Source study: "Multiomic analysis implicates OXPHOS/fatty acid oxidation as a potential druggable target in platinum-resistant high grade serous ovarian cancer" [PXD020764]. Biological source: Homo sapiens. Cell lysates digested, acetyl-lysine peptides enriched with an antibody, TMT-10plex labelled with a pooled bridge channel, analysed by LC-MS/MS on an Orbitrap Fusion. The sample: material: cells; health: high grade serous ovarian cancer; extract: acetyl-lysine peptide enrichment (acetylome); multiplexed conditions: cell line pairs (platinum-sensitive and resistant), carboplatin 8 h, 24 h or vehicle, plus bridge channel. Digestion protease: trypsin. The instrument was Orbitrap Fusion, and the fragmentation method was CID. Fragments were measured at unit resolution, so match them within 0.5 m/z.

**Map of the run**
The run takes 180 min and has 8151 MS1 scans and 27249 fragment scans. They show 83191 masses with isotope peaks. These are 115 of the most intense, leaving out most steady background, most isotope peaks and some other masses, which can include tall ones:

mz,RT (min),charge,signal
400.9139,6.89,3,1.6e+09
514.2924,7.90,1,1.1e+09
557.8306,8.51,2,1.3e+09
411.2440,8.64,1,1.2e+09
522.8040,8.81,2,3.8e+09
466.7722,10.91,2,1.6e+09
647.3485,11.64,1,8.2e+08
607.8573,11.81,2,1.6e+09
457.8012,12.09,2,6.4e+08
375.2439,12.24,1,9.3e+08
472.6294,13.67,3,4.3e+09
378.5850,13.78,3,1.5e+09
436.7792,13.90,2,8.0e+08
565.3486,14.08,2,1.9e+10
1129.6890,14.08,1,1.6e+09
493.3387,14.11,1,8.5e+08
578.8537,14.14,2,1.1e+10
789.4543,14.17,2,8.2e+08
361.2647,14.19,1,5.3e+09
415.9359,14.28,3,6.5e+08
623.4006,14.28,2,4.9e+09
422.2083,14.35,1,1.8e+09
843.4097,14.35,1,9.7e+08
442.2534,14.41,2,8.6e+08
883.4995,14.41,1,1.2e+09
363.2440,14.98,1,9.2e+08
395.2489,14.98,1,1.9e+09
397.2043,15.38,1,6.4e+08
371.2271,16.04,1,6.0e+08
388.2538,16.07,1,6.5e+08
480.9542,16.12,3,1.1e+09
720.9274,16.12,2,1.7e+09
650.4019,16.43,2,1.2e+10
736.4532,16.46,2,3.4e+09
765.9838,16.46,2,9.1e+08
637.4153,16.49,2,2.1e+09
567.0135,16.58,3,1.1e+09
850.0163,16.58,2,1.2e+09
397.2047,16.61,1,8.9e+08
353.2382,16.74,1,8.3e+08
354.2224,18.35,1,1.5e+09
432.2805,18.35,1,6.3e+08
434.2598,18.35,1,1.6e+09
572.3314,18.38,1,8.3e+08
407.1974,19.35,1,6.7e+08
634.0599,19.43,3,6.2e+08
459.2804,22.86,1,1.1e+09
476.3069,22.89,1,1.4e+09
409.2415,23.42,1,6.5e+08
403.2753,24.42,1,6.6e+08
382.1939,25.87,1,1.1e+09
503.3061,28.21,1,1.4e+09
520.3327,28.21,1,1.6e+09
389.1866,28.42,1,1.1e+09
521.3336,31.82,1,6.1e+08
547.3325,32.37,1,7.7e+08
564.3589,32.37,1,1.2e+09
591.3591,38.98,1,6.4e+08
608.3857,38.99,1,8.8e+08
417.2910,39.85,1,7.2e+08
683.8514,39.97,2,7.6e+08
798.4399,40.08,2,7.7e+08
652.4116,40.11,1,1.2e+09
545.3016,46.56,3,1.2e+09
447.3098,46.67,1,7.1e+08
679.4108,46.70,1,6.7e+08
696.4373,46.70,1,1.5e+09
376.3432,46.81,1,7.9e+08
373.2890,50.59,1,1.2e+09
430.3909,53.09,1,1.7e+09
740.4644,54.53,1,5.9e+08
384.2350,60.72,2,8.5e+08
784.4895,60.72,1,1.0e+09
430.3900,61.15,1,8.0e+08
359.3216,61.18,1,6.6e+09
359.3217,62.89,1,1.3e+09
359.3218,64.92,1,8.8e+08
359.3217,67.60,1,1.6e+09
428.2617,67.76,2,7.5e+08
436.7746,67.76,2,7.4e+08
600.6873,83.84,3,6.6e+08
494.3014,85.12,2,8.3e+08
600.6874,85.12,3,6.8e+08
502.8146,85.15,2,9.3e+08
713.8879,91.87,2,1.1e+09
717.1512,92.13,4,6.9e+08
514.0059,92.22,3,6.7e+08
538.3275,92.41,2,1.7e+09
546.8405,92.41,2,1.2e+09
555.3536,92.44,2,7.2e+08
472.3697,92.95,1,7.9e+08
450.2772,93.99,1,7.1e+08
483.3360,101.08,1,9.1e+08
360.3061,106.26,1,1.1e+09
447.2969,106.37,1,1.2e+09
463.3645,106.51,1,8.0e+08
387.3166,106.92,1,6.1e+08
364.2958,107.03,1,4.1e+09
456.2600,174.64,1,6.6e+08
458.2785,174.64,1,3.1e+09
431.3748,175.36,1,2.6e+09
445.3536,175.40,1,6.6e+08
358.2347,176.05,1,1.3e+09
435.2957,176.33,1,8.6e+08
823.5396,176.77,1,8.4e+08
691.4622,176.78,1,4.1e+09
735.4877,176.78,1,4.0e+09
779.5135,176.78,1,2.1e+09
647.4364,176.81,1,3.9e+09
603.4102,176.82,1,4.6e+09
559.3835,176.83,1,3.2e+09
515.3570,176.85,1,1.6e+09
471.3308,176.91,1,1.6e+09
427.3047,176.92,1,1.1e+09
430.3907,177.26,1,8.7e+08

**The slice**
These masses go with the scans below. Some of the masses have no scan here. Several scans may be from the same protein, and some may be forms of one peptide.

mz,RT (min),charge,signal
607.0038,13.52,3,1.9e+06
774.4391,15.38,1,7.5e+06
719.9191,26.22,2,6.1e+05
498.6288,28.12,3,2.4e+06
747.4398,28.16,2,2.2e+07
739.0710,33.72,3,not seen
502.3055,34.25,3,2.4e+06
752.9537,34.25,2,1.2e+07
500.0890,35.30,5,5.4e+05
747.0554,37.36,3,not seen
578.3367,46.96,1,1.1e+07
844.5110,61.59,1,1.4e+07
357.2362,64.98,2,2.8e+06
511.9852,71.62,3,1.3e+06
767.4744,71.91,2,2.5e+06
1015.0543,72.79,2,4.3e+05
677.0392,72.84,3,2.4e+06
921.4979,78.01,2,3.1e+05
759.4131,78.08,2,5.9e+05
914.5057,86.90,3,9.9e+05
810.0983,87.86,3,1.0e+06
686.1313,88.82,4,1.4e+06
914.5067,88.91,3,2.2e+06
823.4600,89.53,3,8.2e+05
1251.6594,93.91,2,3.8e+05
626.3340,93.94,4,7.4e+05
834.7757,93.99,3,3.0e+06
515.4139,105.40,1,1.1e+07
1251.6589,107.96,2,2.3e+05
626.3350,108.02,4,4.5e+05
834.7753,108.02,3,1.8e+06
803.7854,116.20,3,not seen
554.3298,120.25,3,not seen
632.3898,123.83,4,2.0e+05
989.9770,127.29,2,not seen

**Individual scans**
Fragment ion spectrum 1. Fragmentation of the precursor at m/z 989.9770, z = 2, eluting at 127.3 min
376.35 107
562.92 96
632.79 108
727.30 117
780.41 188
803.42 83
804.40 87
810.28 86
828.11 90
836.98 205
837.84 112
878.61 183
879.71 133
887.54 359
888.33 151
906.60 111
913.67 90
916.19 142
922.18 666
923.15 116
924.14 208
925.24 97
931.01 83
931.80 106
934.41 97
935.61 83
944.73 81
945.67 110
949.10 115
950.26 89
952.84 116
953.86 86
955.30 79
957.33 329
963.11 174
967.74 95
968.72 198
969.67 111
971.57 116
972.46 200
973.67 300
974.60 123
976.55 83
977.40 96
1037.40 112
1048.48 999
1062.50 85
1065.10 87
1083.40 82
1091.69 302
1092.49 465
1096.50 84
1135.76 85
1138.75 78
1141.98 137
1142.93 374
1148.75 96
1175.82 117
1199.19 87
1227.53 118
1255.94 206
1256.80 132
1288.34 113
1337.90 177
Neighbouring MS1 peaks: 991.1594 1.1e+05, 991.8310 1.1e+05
Candidate sequences: no peptide assigned

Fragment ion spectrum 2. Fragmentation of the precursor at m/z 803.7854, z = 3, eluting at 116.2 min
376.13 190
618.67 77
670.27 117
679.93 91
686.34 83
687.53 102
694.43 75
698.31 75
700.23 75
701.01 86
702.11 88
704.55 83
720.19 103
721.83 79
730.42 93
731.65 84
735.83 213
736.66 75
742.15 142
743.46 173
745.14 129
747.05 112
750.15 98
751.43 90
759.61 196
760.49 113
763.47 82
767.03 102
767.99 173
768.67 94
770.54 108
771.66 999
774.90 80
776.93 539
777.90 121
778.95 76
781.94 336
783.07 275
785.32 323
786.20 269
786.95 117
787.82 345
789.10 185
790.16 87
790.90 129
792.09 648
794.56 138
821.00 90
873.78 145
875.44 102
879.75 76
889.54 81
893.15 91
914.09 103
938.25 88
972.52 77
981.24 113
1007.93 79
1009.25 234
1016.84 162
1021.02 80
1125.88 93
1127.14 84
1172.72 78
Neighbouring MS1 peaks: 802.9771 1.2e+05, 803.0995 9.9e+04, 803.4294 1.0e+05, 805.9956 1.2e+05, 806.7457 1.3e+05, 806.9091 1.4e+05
Candidate sequences:
1) [TMT6plex]-QAPFLVTLHYAFQTDAK[TMT6plex] with an M+1 precursor - very low
From: Ribosomal protein S6 kinase alpha-4 (RPS6KA4, O75676), if the peptide is right
Marked peaks: 376.13 [y(1)], 938.25 [y(6)], 1009.25 [y(7)], 618.67 [b(9)^2], 700.23 [b(10)^2], 735.83 [b(11)^2], 873.78 [b(13)^2], 972.52 [b(15)-18^2], 1007.93 [b(16)-18^2]

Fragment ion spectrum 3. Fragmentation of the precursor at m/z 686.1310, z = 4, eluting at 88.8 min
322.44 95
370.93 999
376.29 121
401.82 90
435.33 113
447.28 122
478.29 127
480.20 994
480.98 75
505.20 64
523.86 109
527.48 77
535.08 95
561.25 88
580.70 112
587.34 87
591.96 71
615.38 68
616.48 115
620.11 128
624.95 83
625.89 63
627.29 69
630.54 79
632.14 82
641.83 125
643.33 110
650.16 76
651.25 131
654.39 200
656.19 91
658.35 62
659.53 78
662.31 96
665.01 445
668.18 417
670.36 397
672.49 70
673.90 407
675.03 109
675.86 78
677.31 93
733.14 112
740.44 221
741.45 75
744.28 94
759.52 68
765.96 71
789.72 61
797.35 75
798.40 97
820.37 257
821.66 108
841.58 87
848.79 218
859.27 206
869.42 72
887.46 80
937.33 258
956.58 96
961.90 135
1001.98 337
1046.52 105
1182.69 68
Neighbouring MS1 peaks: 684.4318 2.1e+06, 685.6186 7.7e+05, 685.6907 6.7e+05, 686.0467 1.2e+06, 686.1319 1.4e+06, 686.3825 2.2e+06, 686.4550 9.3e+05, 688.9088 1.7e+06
Candidate sequences:
1) [TMT6plex]-SVESTSPEPSK[Acetyl]IM[Oxidation]LVEPPVAK[TMT6plex] - high
From: Protein SON (SON, P18583)
Marked peaks: 376.29 [y(1)], 447.28 [y(2)], 643.33 [y(4)], 322.44 [y(4)^2], 740.44 [y(5)], 370.93 [y(5)^2], 869.42 [y(6)], 435.33 [y(6)^2], 848.79 [y(13)^2], 961.90 [y(15)^2], 670.36 [y(16)^3], 820.37 [b(6)], 1046.52 [b(8)], 887.46 [b(14)^2], 1001.98 [b(16)^2], 741.45 [y(5) M+1]

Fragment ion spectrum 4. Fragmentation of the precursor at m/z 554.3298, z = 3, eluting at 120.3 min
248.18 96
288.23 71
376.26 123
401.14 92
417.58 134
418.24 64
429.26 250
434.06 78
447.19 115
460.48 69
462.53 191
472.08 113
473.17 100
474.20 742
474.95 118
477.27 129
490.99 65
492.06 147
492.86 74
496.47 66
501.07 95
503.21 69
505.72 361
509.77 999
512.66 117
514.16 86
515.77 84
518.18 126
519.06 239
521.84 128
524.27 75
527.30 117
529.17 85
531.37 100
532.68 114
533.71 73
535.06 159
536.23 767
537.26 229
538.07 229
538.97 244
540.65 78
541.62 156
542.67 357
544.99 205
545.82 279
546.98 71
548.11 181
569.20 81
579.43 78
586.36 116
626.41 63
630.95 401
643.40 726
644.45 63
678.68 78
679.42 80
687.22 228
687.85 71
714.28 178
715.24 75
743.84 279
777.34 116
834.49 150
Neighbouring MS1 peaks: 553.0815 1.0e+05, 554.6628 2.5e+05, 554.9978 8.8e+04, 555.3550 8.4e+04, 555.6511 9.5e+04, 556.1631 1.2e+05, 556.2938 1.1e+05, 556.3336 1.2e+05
Candidate sequences:
1) [TMT6plex]-WYVVGLAGNAILR - high
From: Neutrophil gelatinase-associated lipocalin (LCN2, P80188)
Marked peaks: 288.23 [y(2)], 401.14 [y(3)], 586.36 [y(5)], 643.40 [y(6)], 714.28 [y(7)], 579.43 [b(2)], 777.34 [b(4)], 834.49 [b(5)], 474.20 [b(6)^2], 509.77 [b(7)^2], 630.95 [b(10)^2], 743.84 [b(12)^2], 626.41 [y(6)-17], 644.45 [y(6) M+1], 715.24 [y(7) M+1]

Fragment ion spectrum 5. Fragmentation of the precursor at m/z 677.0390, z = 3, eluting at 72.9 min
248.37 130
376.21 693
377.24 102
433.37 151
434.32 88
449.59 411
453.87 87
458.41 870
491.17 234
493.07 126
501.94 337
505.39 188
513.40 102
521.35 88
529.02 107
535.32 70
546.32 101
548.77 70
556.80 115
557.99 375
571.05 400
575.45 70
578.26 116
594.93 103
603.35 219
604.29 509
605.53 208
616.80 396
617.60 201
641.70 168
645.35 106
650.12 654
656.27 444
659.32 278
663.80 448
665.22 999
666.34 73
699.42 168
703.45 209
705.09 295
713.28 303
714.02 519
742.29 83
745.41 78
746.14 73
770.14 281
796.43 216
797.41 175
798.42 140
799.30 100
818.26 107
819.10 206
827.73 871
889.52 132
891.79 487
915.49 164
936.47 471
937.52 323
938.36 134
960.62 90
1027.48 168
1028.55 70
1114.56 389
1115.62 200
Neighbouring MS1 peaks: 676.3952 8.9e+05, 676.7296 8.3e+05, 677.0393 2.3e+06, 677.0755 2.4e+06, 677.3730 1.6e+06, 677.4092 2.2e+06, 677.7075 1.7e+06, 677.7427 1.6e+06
Candidate sequences:
1) [TMT6plex]-LTFDSSFSPNTGK[Acetyl]K[TMT6plex] - high
From: Non-selective voltage-gated ion channel VDAC1 (VDAC1, P21796)
Marked peaks: 376.21 [y(1)], 546.32 [y(2)], 603.35 [y(3)], 915.49 [y(6)], 458.41 [y(6)^2], 501.94 [y(7)^2], 575.45 [y(8)^2], 1027.48 [b(7)], 1114.56 [b(8)], 557.99 [b(8)^2], 663.80 [b(10)^2], 714.02 [b(11)^2], 742.29 [b(12)^2], 827.73 [b(13)^2], 505.39 [b(7)-18^2], 548.77 [b(8)-18^2], 818.26 [y(5) or b(13)-18^2], 377.24 [y(1) M+1], 1028.55 [b(7) M+1], 1115.62 [b(8) M+1]

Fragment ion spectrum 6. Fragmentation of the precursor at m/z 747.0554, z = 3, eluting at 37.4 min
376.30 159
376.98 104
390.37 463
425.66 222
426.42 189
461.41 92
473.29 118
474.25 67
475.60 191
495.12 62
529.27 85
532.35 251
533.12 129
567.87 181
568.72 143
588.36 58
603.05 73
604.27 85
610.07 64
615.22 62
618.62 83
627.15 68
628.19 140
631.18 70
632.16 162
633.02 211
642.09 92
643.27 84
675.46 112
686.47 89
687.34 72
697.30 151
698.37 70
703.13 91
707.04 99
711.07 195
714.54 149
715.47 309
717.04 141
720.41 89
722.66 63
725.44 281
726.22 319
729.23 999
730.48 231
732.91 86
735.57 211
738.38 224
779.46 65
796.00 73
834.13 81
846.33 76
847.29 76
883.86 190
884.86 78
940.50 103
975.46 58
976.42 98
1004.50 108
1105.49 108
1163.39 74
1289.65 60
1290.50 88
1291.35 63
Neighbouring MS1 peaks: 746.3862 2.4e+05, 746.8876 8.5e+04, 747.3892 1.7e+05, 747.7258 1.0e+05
Candidate sequences:
1) [TMT6plex]-EK[Acetyl]LHAVNAEEC[Carbamidomethyl]NVLQGR with an M+1 precursor - high
From: Enoyl-CoA delta isomerase 2 (ECI2, O75521)
Marked peaks: 473.29 [y(4)], 686.47 [y(6)], 846.33 [y(7)], 975.46 [y(8)], 588.36 [y(10)^2], 1289.65 [y(11)], 730.48 [y(13)^2], 529.27 [b(2)], 779.46 [b(4)], 390.37 [b(4)^2], 425.66 [b(5)^2], 475.60 [b(6)^2], 532.35 [b(7)^2], 567.87 [b(8)^2], 697.30 [b(10)^2], 834.13 [b(12)^2], 883.86 [b(13)^2], 1004.50 [b(15)^2]

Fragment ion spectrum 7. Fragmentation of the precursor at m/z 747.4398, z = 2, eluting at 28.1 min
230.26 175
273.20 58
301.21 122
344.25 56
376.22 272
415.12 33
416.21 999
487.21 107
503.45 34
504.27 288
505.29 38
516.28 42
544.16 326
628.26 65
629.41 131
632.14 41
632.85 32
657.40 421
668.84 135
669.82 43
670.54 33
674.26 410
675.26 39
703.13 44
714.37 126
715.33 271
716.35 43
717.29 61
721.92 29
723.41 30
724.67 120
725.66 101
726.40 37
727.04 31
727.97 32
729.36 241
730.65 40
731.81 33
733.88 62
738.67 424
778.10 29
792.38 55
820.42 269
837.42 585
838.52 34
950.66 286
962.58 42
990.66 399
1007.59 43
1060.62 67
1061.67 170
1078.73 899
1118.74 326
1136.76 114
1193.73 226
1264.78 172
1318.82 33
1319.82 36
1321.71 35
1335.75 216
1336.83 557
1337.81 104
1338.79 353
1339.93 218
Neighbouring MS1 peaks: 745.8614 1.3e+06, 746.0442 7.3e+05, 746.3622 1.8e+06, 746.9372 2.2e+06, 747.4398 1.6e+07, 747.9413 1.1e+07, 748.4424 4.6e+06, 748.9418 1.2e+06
Candidate sequences:
1) [TMT6plex]-ADQLYK[Acetyl]QK[TMT6plex] - high
From: Pyruvate dehydrogenase E1 component subunit alpha, somatic form, mitochondrial (PDHA1, P08559) (or a close relative)
Marked peaks: 376.22 [y(1)], 504.27 [y(2)], 674.26 [y(3)], 837.42 [y(4)], 950.66 [y(5)], 1078.73 [y(6)], 1193.73 [y(7)], 301.21 [b(1)], 416.21 [b(2)], 544.16 [b(3)], 657.40 [b(4)], 820.42 [b(5)], 990.66 [b(6)], 1118.74 [b(7)], 1060.62 [y(6)-18], 1061.67 [y(6)-17], 273.20 [a(1)], 516.28 [a(3)], 629.41 [a(4)], 792.38 [a(5)], 962.58 [a(6)], 738.67 [prec-18^2], 505.29 [y(2) M+1], 675.26 [y(3) M+1], 838.52 [y(4) M+1]

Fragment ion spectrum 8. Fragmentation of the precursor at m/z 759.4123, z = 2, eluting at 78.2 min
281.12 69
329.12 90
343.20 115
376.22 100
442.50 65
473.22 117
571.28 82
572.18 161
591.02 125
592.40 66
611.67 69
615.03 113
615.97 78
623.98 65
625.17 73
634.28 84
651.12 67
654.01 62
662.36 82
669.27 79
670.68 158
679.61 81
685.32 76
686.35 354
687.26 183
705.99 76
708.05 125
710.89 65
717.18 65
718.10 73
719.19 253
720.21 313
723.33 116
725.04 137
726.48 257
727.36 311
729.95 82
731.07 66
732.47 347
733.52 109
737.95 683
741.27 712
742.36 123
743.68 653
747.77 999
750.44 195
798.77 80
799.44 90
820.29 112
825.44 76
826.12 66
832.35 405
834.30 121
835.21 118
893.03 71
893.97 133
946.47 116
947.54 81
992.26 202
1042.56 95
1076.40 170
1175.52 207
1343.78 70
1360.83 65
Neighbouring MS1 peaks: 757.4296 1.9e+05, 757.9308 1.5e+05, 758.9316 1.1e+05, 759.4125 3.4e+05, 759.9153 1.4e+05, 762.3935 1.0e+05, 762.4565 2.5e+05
Candidate sequences:
1) [TMT6plex]-LVEDMENK[Acetyl]IR - high
From: F-actin-capping protein subunit beta (CAPZB, P47756)
Marked peaks: 572.18 [y(4)], 832.35 [y(6)], 1076.40 [y(8)], 1175.52 [y(9)], 343.20 [b(1)], 571.28 [b(3)], 686.35 [b(4)], 946.47 [b(6)], 1343.78 [b(9)], 669.27 [b(4)-17], 799.44 [b(5)-18], 750.44 [prec-18^2], 687.26 [b(4) M+1]

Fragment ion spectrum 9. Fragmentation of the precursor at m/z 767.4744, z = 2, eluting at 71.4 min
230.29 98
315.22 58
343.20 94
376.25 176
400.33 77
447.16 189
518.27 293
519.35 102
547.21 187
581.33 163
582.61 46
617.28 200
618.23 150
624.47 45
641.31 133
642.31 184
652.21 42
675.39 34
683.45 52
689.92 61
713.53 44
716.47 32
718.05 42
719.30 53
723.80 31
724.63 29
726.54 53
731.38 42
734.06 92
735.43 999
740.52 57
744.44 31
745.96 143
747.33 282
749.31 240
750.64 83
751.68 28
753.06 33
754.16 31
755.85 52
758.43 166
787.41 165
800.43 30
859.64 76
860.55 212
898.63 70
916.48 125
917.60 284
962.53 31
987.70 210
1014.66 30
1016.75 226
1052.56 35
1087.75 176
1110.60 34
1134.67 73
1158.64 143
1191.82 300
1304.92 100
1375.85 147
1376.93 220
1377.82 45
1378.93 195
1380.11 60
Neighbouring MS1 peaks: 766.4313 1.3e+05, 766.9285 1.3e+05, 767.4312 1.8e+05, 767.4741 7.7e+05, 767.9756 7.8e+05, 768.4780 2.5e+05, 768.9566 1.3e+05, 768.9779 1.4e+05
Candidate sequences:
1) [TMT6plex]-IGFAEK[Acetyl]VAAK[TMT6plex] - high
From: Fumarate hydratase, mitochondrial (FH, P07954)
Marked peaks: 376.25 [y(1)], 447.16 [y(2)], 518.27 [y(3)], 617.28 [y(4)], 787.41 [y(5)], 916.48 [y(6)], 987.70 [y(7)], 1134.67 [y(8)], 1191.82 [y(9)], 343.20 [b(1)], 400.33 [b(2)], 547.21 [b(3)], 747.33 [b(5)], 917.60 [b(6)], 1016.75 [b(7)], 1087.75 [b(8)], 1158.64 [b(9)], 898.63 [y(6)-18], 315.22 [a(1)], 719.30 [a(5)], 758.43 [prec-18^2]

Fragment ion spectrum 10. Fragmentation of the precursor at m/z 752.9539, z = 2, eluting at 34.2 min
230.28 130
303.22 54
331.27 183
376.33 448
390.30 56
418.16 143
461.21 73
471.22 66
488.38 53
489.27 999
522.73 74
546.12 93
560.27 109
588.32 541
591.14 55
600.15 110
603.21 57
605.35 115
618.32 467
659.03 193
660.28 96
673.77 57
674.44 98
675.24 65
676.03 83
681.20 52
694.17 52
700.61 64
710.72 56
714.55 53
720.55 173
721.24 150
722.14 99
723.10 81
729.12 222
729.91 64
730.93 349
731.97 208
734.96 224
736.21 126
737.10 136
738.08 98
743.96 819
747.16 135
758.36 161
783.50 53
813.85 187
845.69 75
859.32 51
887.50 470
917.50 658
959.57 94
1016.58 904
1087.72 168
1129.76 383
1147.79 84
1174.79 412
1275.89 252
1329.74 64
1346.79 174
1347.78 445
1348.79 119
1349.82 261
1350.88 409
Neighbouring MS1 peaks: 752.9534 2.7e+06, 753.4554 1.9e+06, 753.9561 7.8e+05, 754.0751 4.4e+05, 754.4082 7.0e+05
Candidate sequences:
1) [TMT6plex]-TSAVK[Acetyl]EELK[TMT6plex] - high
From: Bromodomain and PHD finger-containing protein 3 (BRPF3, Q9ULD4)
Marked peaks: 376.33 [y(1)], 618.32 [y(3)], 917.50 [y(5)], 1016.58 [y(6)], 1087.72 [y(7)], 1174.79 [y(8)], 331.27 [b(1)], 418.16 [b(2)], 588.32 [b(4)], 758.36 [b(5)], 887.50 [b(6)], 1129.76 [b(8)], 471.22 [b(3)-18], 303.22 [a(1)], 390.30 [a(2)], 461.21 [a(3)], 489.27 [y(2) or b(3)], 743.96 [prec-18^2]

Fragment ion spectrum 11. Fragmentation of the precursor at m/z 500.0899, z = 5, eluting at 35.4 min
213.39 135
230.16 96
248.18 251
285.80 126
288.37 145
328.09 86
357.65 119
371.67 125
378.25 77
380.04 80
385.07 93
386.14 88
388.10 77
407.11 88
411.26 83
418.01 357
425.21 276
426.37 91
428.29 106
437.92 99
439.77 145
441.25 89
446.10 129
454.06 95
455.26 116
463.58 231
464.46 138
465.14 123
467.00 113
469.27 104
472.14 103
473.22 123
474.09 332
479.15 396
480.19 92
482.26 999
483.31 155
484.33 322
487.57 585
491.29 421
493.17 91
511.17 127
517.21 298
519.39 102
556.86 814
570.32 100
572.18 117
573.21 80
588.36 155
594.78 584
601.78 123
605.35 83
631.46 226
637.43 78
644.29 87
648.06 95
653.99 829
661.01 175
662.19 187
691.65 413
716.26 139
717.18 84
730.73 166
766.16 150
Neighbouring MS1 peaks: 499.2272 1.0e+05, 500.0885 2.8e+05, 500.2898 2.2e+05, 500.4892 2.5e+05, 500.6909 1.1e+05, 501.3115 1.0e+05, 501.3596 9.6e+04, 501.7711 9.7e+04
Candidate sequences:
1) [TMT6plex]-TGEAQIHAHLVRPYVGIHLR - high
From: GDP-fucose protein O-fucosyltransferase 1 (POFUT1, Q9H488)
Marked peaks: 425.21 [y(3)], 605.35 [y(10)^2], 662.19 [y(11)^2], 730.73 [y(12)^2], 487.57 [y(12)^3], 766.16 [y(13)^2], 556.86 [y(14)^3], 637.43 [y(16)^3], 388.10 [b(2)], 517.21 [b(3)], 588.36 [b(4)], 716.26 [b(5)], 519.39 [b(8)^2], 644.29 [b(10)^2], 653.99 [b(16)^3], 691.65 [b(17)^3], 426.37 [y(3) M+1], 717.18 [b(5) M+1]

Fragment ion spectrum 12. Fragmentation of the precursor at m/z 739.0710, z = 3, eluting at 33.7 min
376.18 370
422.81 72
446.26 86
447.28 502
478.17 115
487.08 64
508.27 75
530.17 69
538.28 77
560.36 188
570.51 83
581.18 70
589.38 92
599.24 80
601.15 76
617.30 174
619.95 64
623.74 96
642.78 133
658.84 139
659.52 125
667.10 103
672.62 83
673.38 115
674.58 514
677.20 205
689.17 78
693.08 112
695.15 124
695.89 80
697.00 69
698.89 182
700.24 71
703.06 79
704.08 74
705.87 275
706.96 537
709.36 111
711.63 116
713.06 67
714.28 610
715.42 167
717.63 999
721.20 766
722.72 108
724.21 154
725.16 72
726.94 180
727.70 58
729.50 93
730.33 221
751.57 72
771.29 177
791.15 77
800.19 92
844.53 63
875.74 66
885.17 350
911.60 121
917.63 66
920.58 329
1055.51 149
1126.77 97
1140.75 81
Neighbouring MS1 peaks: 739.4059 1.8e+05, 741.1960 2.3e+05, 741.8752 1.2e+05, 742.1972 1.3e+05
Candidate sequences:
1) [TMT6plex]-ENQIPEEAGSSGLGK[Acetyl]AK[TMT6plex] - high
From: PCNA-associated factor (PCLAF, Q15004)
Marked peaks: 376.18 [y(1)], 447.28 [y(2)], 617.30 [y(3)], 844.53 [y(6)], 422.81 [y(6)^2], 538.28 [y(9)^2], 703.06 [y(12)^2], 751.57 [y(13)^2], 601.15 [b(3)], 714.28 [b(4)], 642.78 [b(10)^2], 771.29 [b(13)^2], 885.17 [b(15)^2], 920.58 [b(16)^2], 705.87 [b(12)-18^2], 911.60 [b(16)-18^2], 715.42 [b(4) M+1]

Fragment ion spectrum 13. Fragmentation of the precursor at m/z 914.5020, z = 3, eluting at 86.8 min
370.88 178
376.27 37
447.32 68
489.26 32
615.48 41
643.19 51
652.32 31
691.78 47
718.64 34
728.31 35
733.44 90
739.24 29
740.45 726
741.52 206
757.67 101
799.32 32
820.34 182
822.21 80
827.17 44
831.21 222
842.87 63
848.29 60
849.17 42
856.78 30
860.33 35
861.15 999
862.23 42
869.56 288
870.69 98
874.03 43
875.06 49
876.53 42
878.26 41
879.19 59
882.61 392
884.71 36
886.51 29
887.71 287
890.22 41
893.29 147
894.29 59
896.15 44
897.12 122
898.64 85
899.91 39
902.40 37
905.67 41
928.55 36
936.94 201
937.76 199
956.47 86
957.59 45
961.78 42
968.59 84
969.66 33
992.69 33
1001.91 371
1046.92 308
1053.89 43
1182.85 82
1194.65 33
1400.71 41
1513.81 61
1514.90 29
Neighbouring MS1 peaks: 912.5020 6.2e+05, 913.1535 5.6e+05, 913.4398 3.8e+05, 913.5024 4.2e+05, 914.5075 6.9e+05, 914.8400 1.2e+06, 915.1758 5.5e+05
The same neutral mass as scan 3, in a different charge state, but 2 min earlier. Shared peaks include that scan's b(14)^2, b(16)^2, y(1), y(2), y(5), y(5)^2, y(6) and y(15)^2.
Candidate sequences:
1) [TMT6plex]-SVESTSPEPSK[Acetyl]IM[Oxidation]LVEPPVAK[TMT6plex] - fairly high
From: Protein SON (SON, P18583)
Marked peaks: 376.27 [y(1)], 447.32 [y(2)], 740.45 [y(5)], 370.88 [y(5)^2], 869.56 [y(6)], 968.59 [y(7)], 961.78 [y(15)^2], 733.44 [b(5)], 820.34 [b(6)], 1400.71 [b(11)], 1513.81 [b(12)], 757.67 [b(12)^2], 831.21 [b(13)^2], 887.71 [b(14)^2], 936.94 [b(15)^2], 1001.91 [b(16)^2], 741.52 [y(5) M+1], 870.69 [y(6) M+1], 969.66 [y(7) M+1], 1514.90 [b(12) M+1]

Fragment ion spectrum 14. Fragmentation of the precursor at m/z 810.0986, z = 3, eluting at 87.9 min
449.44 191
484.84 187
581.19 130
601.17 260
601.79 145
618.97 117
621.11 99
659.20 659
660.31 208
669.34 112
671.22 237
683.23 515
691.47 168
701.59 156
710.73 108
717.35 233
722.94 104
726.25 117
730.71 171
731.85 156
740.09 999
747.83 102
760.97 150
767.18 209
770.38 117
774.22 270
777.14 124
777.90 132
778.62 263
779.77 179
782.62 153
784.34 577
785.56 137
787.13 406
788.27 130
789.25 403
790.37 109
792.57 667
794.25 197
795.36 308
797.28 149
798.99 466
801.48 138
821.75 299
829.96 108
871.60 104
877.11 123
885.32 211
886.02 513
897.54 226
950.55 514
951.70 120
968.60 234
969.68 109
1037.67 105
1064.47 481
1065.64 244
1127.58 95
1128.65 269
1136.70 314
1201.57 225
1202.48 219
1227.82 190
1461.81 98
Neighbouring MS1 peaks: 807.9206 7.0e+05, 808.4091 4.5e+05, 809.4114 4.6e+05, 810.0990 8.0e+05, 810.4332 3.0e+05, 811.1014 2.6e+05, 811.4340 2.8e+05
Candidate sequences:
1) [TMT6plex]-SQLLLLAC[Carbamidomethyl]VHNYQPC[Carbamidomethyl]VQR - high
From: Endoplasmic reticulum aminopeptidase 1 (ERAP1, Q9NZ08)
Marked peaks: 659.20 [y(5)], 787.13 [y(6)], 950.55 [y(7)], 1064.47 [y(8)], 1201.57 [y(9)], 601.17 [y(9)^2], 671.22 [b(4)], 784.34 [b(5)], 897.54 [b(6)], 968.60 [b(7)], 1128.65 [b(8)], 1227.82 [b(9)], 683.23 [b(10)^2], 740.09 [b(11)^2], 821.75 [b(12)^2], 885.32 [b(13)^2], 1127.58 [b(17)^2], 770.38 [y(6)-17], 660.31 [y(5) M+1], 788.27 [y(6) M+1], 951.70 [y(7) M+1], 969.68 [b(7) M+1], 1065.64 [y(8) M+1]

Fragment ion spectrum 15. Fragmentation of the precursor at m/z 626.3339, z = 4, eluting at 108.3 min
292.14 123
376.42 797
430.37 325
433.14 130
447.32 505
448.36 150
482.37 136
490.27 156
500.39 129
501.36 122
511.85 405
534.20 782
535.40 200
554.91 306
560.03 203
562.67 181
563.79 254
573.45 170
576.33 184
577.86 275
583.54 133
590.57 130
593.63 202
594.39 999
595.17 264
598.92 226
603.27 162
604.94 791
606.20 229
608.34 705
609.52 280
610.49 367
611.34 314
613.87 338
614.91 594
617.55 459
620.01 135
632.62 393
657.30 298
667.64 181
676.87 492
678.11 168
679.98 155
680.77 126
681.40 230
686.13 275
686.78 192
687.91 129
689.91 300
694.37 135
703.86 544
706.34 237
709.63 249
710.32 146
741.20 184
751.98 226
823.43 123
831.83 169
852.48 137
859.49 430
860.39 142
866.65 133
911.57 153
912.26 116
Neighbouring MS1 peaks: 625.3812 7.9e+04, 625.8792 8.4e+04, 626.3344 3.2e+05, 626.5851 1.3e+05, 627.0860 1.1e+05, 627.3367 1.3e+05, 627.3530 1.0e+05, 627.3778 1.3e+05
Candidate sequences:
1) [TMT6plex]-FGIAAK[Acetyl]YQIDPDAC[Carbamidomethyl]FSAK[TMT6plex] - high
From: Non-selective voltage-gated ion channel VDAC1 (VDAC1, P21796)
Marked peaks: 376.42 [y(1)], 447.32 [y(2)], 534.20 [y(3)], 681.40 [y(4)], 676.87 [y(10)^2], 741.20 [y(11)^2], 859.49 [b(6)], 511.85 [b(7)^2], 632.62 [b(9)^2], 689.91 [b(10)^2], 911.57 [b(14)^2], 448.36 [y(2) M+1], 860.39 [b(6) M+1]

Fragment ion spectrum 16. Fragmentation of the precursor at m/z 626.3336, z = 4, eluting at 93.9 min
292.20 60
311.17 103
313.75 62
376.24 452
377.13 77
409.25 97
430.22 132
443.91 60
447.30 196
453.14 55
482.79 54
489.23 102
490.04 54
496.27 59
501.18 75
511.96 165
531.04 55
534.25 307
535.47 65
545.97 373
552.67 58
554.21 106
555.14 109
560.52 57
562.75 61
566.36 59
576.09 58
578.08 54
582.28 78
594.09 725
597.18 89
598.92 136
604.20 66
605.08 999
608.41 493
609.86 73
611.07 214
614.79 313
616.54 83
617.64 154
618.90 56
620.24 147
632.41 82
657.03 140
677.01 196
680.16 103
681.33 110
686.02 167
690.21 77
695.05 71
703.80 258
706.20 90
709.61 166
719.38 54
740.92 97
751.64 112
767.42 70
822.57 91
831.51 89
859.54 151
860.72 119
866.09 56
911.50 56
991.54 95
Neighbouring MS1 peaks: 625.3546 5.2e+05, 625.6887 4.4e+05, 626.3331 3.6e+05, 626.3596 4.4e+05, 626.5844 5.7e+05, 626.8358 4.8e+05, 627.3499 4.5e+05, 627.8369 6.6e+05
The same precursor as scan 15, but 14 min earlier. The peaks in common include scan 15's b(9)^2, b(14)^2, y(1), y(2), y(3), y(4), y(10)^2 and y(11)^2.
Candidate sequences:
1) [TMT6plex]-FGIAAK[Acetyl]YQIDPDAC[Carbamidomethyl]FSAK[TMT6plex] - high
From: Non-selective voltage-gated ion channel VDAC1 (VDAC1, P21796)
Marked peaks: 376.24 [y(1)], 447.30 [y(2)], 534.25 [y(3)], 681.33 [y(4)], 562.75 [y(8)^2], 620.24 [y(9)^2], 677.01 [y(10)^2], 740.92 [y(11)^2], 709.61 [y(17)^3], 859.54 [b(6)], 511.96 [b(7)^2], 632.41 [b(9)^2], 911.50 [b(14)^2], 430.22 [y(2)-17 or b(6)^2], 822.57 [y(12)^2 or b(13)-18^2], 831.51 [b(13)^2 or a(6)]

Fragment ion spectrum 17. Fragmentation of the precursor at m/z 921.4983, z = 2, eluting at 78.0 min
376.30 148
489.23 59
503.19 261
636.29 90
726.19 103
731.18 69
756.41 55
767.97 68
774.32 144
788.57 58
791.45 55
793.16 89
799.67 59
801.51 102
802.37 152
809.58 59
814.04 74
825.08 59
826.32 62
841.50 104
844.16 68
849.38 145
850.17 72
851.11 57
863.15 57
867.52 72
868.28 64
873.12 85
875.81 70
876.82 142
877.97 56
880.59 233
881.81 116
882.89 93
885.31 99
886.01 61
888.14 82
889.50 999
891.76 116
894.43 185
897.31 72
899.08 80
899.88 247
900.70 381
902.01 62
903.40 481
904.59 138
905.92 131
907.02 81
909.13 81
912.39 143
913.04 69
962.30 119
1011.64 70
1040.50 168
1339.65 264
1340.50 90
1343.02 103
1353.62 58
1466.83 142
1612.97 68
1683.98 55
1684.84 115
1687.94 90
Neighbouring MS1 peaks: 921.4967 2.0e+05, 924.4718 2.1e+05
Candidate sequences:
1) [TMT6plex]-TGDK[Acetyl]EC[Carbamidomethyl]PFFIK[TMT6plex] - high
From: Retinitis pigmentosa 9 protein (RP9, Q8TA86)
Marked peaks: 376.30 [y(1)], 489.23 [y(2)], 636.29 [y(3)], 880.59 [y(5)], 1040.50 [y(6)], 1339.65 [y(8)], 756.41 [y(10)^2], 503.19 [b(3)], 802.37 [b(5)], 962.30 [b(6)], 1353.62 [b(9)], 774.32 [a(5)], 912.39 [prec-18^2], 1340.50 [y(8) M+1]

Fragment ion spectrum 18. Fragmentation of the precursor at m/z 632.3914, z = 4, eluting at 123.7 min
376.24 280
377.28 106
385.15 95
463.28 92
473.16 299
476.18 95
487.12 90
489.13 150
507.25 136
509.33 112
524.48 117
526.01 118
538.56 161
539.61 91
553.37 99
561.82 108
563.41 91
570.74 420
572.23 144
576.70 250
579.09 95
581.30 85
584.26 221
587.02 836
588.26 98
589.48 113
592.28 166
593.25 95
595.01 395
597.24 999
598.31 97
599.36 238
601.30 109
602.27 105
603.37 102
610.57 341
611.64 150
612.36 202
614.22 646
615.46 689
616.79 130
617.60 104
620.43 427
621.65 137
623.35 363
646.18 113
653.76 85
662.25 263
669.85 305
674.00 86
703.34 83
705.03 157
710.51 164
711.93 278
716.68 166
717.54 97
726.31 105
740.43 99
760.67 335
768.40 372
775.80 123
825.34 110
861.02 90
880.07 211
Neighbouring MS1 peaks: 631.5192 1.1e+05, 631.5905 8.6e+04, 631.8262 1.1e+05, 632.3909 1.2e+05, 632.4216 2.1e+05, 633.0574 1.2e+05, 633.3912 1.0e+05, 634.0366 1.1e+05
Candidate sequences:
1) [TMT6plex]-PIFFNLNIAAAK[TMT6plex]PTPPK[TMT6plex] - high
From: Protein SON (SON, P18583)
Marked peaks: 376.24 [y(1)], 473.16 [y(2)], 768.40 [y(5)], 669.85 [y(9)^2], 595.01 [b(8)^2], 880.07 [b(12)^2]

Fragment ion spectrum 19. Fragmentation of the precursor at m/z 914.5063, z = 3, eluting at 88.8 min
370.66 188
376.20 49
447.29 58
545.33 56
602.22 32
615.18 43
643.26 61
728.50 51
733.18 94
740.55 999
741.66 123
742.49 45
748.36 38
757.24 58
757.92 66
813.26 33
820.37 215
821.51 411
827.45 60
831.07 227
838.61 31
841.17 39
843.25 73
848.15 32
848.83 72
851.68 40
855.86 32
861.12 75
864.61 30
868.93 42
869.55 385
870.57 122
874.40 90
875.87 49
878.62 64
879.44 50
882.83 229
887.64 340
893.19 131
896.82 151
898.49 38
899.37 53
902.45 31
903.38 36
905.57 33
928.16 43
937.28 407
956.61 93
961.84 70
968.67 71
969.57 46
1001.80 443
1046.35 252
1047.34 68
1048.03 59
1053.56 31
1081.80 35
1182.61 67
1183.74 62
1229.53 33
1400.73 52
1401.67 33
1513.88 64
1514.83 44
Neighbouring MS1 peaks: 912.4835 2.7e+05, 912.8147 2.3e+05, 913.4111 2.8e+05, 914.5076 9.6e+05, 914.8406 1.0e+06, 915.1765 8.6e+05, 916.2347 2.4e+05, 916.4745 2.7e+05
Same neutral mass as scan 3, at another charge and at about the same time. Recurring here: that scan's b(8), b(14)^2, b(16)^2, y(1), y(2), y(5), y(5)^2 and y(6).
Candidate sequences:
1) [TMT6plex]-SVESTSPEPSK[Acetyl]IM[Oxidation]LVEPPVAK[TMT6plex] - high
From: Protein SON (SON, P18583)
Marked peaks: 376.20 [y(1)], 447.29 [y(2)], 740.55 [y(5)], 370.66 [y(5)^2], 869.55 [y(6)], 968.67 [y(7)], 1081.80 [y(8)], 545.33 [b(3)], 820.37 [b(6)], 1046.35 [b(8)], 1400.73 [b(11)], 1513.88 [b(12)], 831.07 [b(13)^2], 887.64 [b(14)^2], 937.28 [b(15)^2], 1001.80 [b(16)^2], 899.37 [b(7)-18], 733.18 [y(18)^3 or b(5)], 741.66 [y(5) M+1], 870.57 [y(6) M+1], 969.57 [y(7) M+1], 1047.34 [b(8) M+1], 1401.67 [b(11) M+1], 1514.83 [b(12) M+1]

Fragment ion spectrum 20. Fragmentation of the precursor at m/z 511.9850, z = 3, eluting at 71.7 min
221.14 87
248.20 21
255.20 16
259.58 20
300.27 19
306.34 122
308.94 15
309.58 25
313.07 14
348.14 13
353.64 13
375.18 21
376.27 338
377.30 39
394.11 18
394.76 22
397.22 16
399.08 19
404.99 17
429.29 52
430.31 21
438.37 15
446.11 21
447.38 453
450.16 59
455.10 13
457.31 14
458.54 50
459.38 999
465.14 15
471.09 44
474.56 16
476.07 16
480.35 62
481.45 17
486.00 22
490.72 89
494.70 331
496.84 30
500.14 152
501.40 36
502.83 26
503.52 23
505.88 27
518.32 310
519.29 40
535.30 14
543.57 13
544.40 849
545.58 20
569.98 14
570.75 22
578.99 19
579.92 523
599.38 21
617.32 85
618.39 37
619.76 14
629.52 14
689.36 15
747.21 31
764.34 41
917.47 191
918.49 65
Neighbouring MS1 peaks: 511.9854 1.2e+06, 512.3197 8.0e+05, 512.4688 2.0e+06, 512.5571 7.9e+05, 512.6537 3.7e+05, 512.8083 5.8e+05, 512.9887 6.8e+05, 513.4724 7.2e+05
The same neutral mass as scan 9, in a different charge state and at about the same time. Recurring here: scan 9's b(6), y(1), y(2), y(3) and y(4).
Candidate sequences:
1) [TMT6plex]-IGFAEK[Acetyl]VAAK[TMT6plex] - high
From: Fumarate hydratase, mitochondrial (FH, P07954)
Marked peaks: 376.27 [y(1)], 447.38 [y(2)], 518.32 [y(3)], 617.32 [y(4)], 306.34 [y(6)^3], 494.70 [y(7)^2], 618.39 [b(4)], 917.47 [b(6)], 459.38 [b(6)^2], 544.40 [b(8)^2], 579.92 [b(9)^2], 429.29 [y(2)-18], 599.38 [y(4)-18], 377.30 [y(1) M+1], 918.49 [b(6) M+1]

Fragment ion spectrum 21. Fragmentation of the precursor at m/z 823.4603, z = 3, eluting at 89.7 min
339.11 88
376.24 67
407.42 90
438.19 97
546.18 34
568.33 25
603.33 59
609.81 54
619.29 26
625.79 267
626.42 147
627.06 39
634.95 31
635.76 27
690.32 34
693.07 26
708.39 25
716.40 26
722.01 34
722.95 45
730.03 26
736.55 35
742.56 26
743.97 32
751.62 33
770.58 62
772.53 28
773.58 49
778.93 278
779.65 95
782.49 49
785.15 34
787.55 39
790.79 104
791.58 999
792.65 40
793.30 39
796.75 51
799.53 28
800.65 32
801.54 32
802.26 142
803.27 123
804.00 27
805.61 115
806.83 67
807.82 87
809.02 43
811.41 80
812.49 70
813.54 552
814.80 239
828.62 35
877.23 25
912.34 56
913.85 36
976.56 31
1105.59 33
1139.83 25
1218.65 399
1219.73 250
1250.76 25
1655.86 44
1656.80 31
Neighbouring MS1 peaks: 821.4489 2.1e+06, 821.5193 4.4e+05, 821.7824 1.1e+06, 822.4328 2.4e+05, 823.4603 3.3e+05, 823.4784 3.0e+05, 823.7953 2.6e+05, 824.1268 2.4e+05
Candidate sequences:
1) [TMT6plex]-ATNESEDEIPQLVPIGK[Acetyl]K[TMT6plex] - high
From: Ribosomal L1 domain-containing protein 1 (RSL1D1, O76021)
Marked peaks: 376.24 [y(1)], 603.33 [y(3)], 716.40 [y(4)], 813.54 [y(5)], 407.42 [y(5)^2], 1250.76 [y(9)], 625.79 [y(9)^2], 976.56 [b(7)], 1105.59 [b(8)], 1218.65 [b(9)], 609.81 [b(9)^2], 778.93 [b(12)^2], 1655.86 [b(13)], 828.62 [b(13)^2], 1219.73 [b(9) M+1], 1656.80 [b(13) M+1]

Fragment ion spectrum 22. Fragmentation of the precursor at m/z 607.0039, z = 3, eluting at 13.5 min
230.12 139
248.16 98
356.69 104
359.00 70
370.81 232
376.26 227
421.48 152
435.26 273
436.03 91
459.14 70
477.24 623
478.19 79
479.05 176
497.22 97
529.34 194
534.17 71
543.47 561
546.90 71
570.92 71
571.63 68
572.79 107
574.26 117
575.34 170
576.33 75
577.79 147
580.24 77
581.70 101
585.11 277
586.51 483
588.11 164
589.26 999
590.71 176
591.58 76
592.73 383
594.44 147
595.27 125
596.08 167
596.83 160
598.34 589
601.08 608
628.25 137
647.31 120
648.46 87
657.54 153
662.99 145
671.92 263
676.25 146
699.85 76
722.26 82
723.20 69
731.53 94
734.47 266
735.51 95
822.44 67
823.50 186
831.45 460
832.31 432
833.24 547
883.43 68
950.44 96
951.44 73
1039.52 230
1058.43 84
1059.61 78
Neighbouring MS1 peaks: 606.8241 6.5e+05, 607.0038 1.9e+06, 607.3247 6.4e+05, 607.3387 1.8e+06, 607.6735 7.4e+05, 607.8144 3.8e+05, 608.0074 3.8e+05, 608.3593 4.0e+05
Candidate sequences:
1) [TMT6plex]-RQPEESESK[Acetyl]TK[TMT6plex] - high
From: Protein SON (SON, P18583)
Marked peaks: 376.26 [y(1)], 477.24 [y(2)], 647.31 [y(3)], 734.47 [y(4)], 950.44 [y(6)], 370.81 [b(4)^2], 435.26 [b(5)^2], 543.47 [b(7)^2], 586.51 [b(8)^2], 671.92 [b(9)^2], 497.22 [b(2)-17], 594.44 [b(3)-17], 534.17 [b(7)-18^2], 577.79 [b(8)-18^2], 662.99 [b(9)-18^2], 722.26 [b(10)^2 or b(4)-18], 601.08 [prec-18^3], 478.19 [y(2) M+1], 735.51 [y(4) M+1], 951.44 [y(6) M+1]

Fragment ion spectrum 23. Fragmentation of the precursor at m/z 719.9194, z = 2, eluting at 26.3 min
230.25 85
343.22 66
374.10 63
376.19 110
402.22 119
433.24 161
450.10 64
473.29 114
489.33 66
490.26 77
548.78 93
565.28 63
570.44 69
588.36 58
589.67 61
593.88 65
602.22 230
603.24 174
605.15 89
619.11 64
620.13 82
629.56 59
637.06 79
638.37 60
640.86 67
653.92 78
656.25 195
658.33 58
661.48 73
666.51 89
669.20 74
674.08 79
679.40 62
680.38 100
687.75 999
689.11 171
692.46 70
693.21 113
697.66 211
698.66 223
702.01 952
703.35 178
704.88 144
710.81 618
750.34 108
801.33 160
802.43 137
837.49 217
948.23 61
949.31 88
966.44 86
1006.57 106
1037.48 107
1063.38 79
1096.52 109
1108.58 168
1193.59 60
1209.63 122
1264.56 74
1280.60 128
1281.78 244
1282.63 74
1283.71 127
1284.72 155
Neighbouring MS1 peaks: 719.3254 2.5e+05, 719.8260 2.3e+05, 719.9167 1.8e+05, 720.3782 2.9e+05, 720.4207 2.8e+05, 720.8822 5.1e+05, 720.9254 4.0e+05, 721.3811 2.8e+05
Candidate sequences:
1) [TMT6plex]-TAAESFK[Acetyl]GK[TMT6plex] - high
From: Protein disulfide-isomerase (P4HB, P07237)
Marked peaks: 376.19 [y(1)], 433.24 [y(2)], 750.34 [y(4)], 837.49 [y(5)], 966.44 [y(6)], 1037.48 [y(7)], 1108.58 [y(8)], 402.22 [b(2)], 473.29 [b(3)], 602.22 [b(4)], 1006.57 [b(7)], 1063.38 [b(8)], 374.10 [a(2)], 710.81 [prec-18^2]

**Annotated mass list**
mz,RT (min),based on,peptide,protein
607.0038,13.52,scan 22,[TMT6plex]-RQPEESESK[Acetyl]TK[TMT6plex],SON
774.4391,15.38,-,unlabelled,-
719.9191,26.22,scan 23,[TMT6plex]-TAAESFK[Acetyl]GK[TMT6plex],P4HB
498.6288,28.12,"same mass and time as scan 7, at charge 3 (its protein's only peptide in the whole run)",[TMT6plex]-ADQLYK[Acetyl]QK[TMT6plex],PDHA1 (or a close relative) (rests on one peptide)
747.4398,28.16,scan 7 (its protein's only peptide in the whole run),[TMT6plex]-ADQLYK[Acetyl]QK[TMT6plex],PDHA1 (or a close relative) (rests on one peptide)
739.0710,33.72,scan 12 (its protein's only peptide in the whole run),[TMT6plex]-ENQIPEEAGSSGLGK[Acetyl]AK[TMT6plex],PCLAF (rests on one peptide)
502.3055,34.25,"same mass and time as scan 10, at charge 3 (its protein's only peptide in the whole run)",[TMT6plex]-TSAVK[Acetyl]EELK[TMT6plex],BRPF3 (rests on one peptide)
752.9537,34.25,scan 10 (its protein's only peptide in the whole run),[TMT6plex]-TSAVK[Acetyl]EELK[TMT6plex],BRPF3 (rests on one peptide)
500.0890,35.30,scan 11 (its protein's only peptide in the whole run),[TMT6plex]-TGEAQIHAHLVRPYVGIHLR,POFUT1 (rests on one peptide)
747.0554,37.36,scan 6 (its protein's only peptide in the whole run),[TMT6plex]-EK[Acetyl]LHAVNAEEC[Carbamidomethyl]NVLQGR with an M+1 precursor,ECI2 (rests on one peptide)
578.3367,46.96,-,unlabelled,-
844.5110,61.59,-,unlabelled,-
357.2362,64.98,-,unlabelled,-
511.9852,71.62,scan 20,[TMT6plex]-IGFAEK[Acetyl]VAAK[TMT6plex],FH
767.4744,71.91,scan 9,[TMT6plex]-IGFAEK[Acetyl]VAAK[TMT6plex],FH
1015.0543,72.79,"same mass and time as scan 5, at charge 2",[TMT6plex]-LTFDSSFSPNTGK[Acetyl]K[TMT6plex],VDAC1
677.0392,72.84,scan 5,[TMT6plex]-LTFDSSFSPNTGK[Acetyl]K[TMT6plex],VDAC1
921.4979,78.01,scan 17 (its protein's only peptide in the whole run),[TMT6plex]-TGDK[Acetyl]EC[Carbamidomethyl]PFFIK[TMT6plex],RP9 (rests on one peptide)
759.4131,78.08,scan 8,[TMT6plex]-LVEDMENK[Acetyl]IR,CAPZB
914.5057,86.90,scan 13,[TMT6plex]-SVESTSPEPSK[Acetyl]IM[Oxidation]LVEPPVAK[TMT6plex],SON
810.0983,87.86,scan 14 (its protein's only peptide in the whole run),[TMT6plex]-SQLLLLAC[Carbamidomethyl]VHNYQPC[Carbamidomethyl]VQR,ERAP1 (rests on one peptide)
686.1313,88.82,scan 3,[TMT6plex]-SVESTSPEPSK[Acetyl]IM[Oxidation]LVEPPVAK[TMT6plex],SON
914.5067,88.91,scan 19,[TMT6plex]-SVESTSPEPSK[Acetyl]IM[Oxidation]LVEPPVAK[TMT6plex],SON
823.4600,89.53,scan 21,[TMT6plex]-ATNESEDEIPQLVPIGK[Acetyl]K[TMT6plex],RSL1D1
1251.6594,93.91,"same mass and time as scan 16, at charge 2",[TMT6plex]-FGIAAK[Acetyl]YQIDPDAC[Carbamidomethyl]FSAK[TMT6plex],VDAC1
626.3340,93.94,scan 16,[TMT6plex]-FGIAAK[Acetyl]YQIDPDAC[Carbamidomethyl]FSAK[TMT6plex],VDAC1
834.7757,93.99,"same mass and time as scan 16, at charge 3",[TMT6plex]-FGIAAK[Acetyl]YQIDPDAC[Carbamidomethyl]FSAK[TMT6plex],VDAC1
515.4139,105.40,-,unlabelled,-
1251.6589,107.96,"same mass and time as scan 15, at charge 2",[TMT6plex]-FGIAAK[Acetyl]YQIDPDAC[Carbamidomethyl]FSAK[TMT6plex],VDAC1
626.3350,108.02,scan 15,[TMT6plex]-FGIAAK[Acetyl]YQIDPDAC[Carbamidomethyl]FSAK[TMT6plex],VDAC1
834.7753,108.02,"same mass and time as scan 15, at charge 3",[TMT6plex]-FGIAAK[Acetyl]YQIDPDAC[Carbamidomethyl]FSAK[TMT6plex],VDAC1
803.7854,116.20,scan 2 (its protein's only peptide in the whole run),[TMT6plex]-QAPFLVTLHYAFQTDAK[TMT6plex] with an M+1 precursor (only a guess),"RPS6KA4, if the peptide is right (rests on one peptide)"
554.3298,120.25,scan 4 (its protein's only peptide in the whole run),[TMT6plex]-WYVVGLAGNAILR,LCN2 (rests on one peptide)
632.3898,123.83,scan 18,[TMT6plex]-PIFFNLNIAAAK[TMT6plex]PTPPK[TMT6plex],SON
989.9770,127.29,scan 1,unlabelled,-

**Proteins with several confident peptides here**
- Scans 3, 13, 18, 19 and 22: 3 peptides of Protein SON (SON, P18583). These scans cover residues 131-141, 278-298 and 2150-2166 of its 2426 residues.
- Scans 5, 15 and 16: 2 peptides of Non-selective voltage-gated ion channel VDAC1 (VDAC1, P21796). These scans cover residues 97-110 and 219-236 of its 283 residues.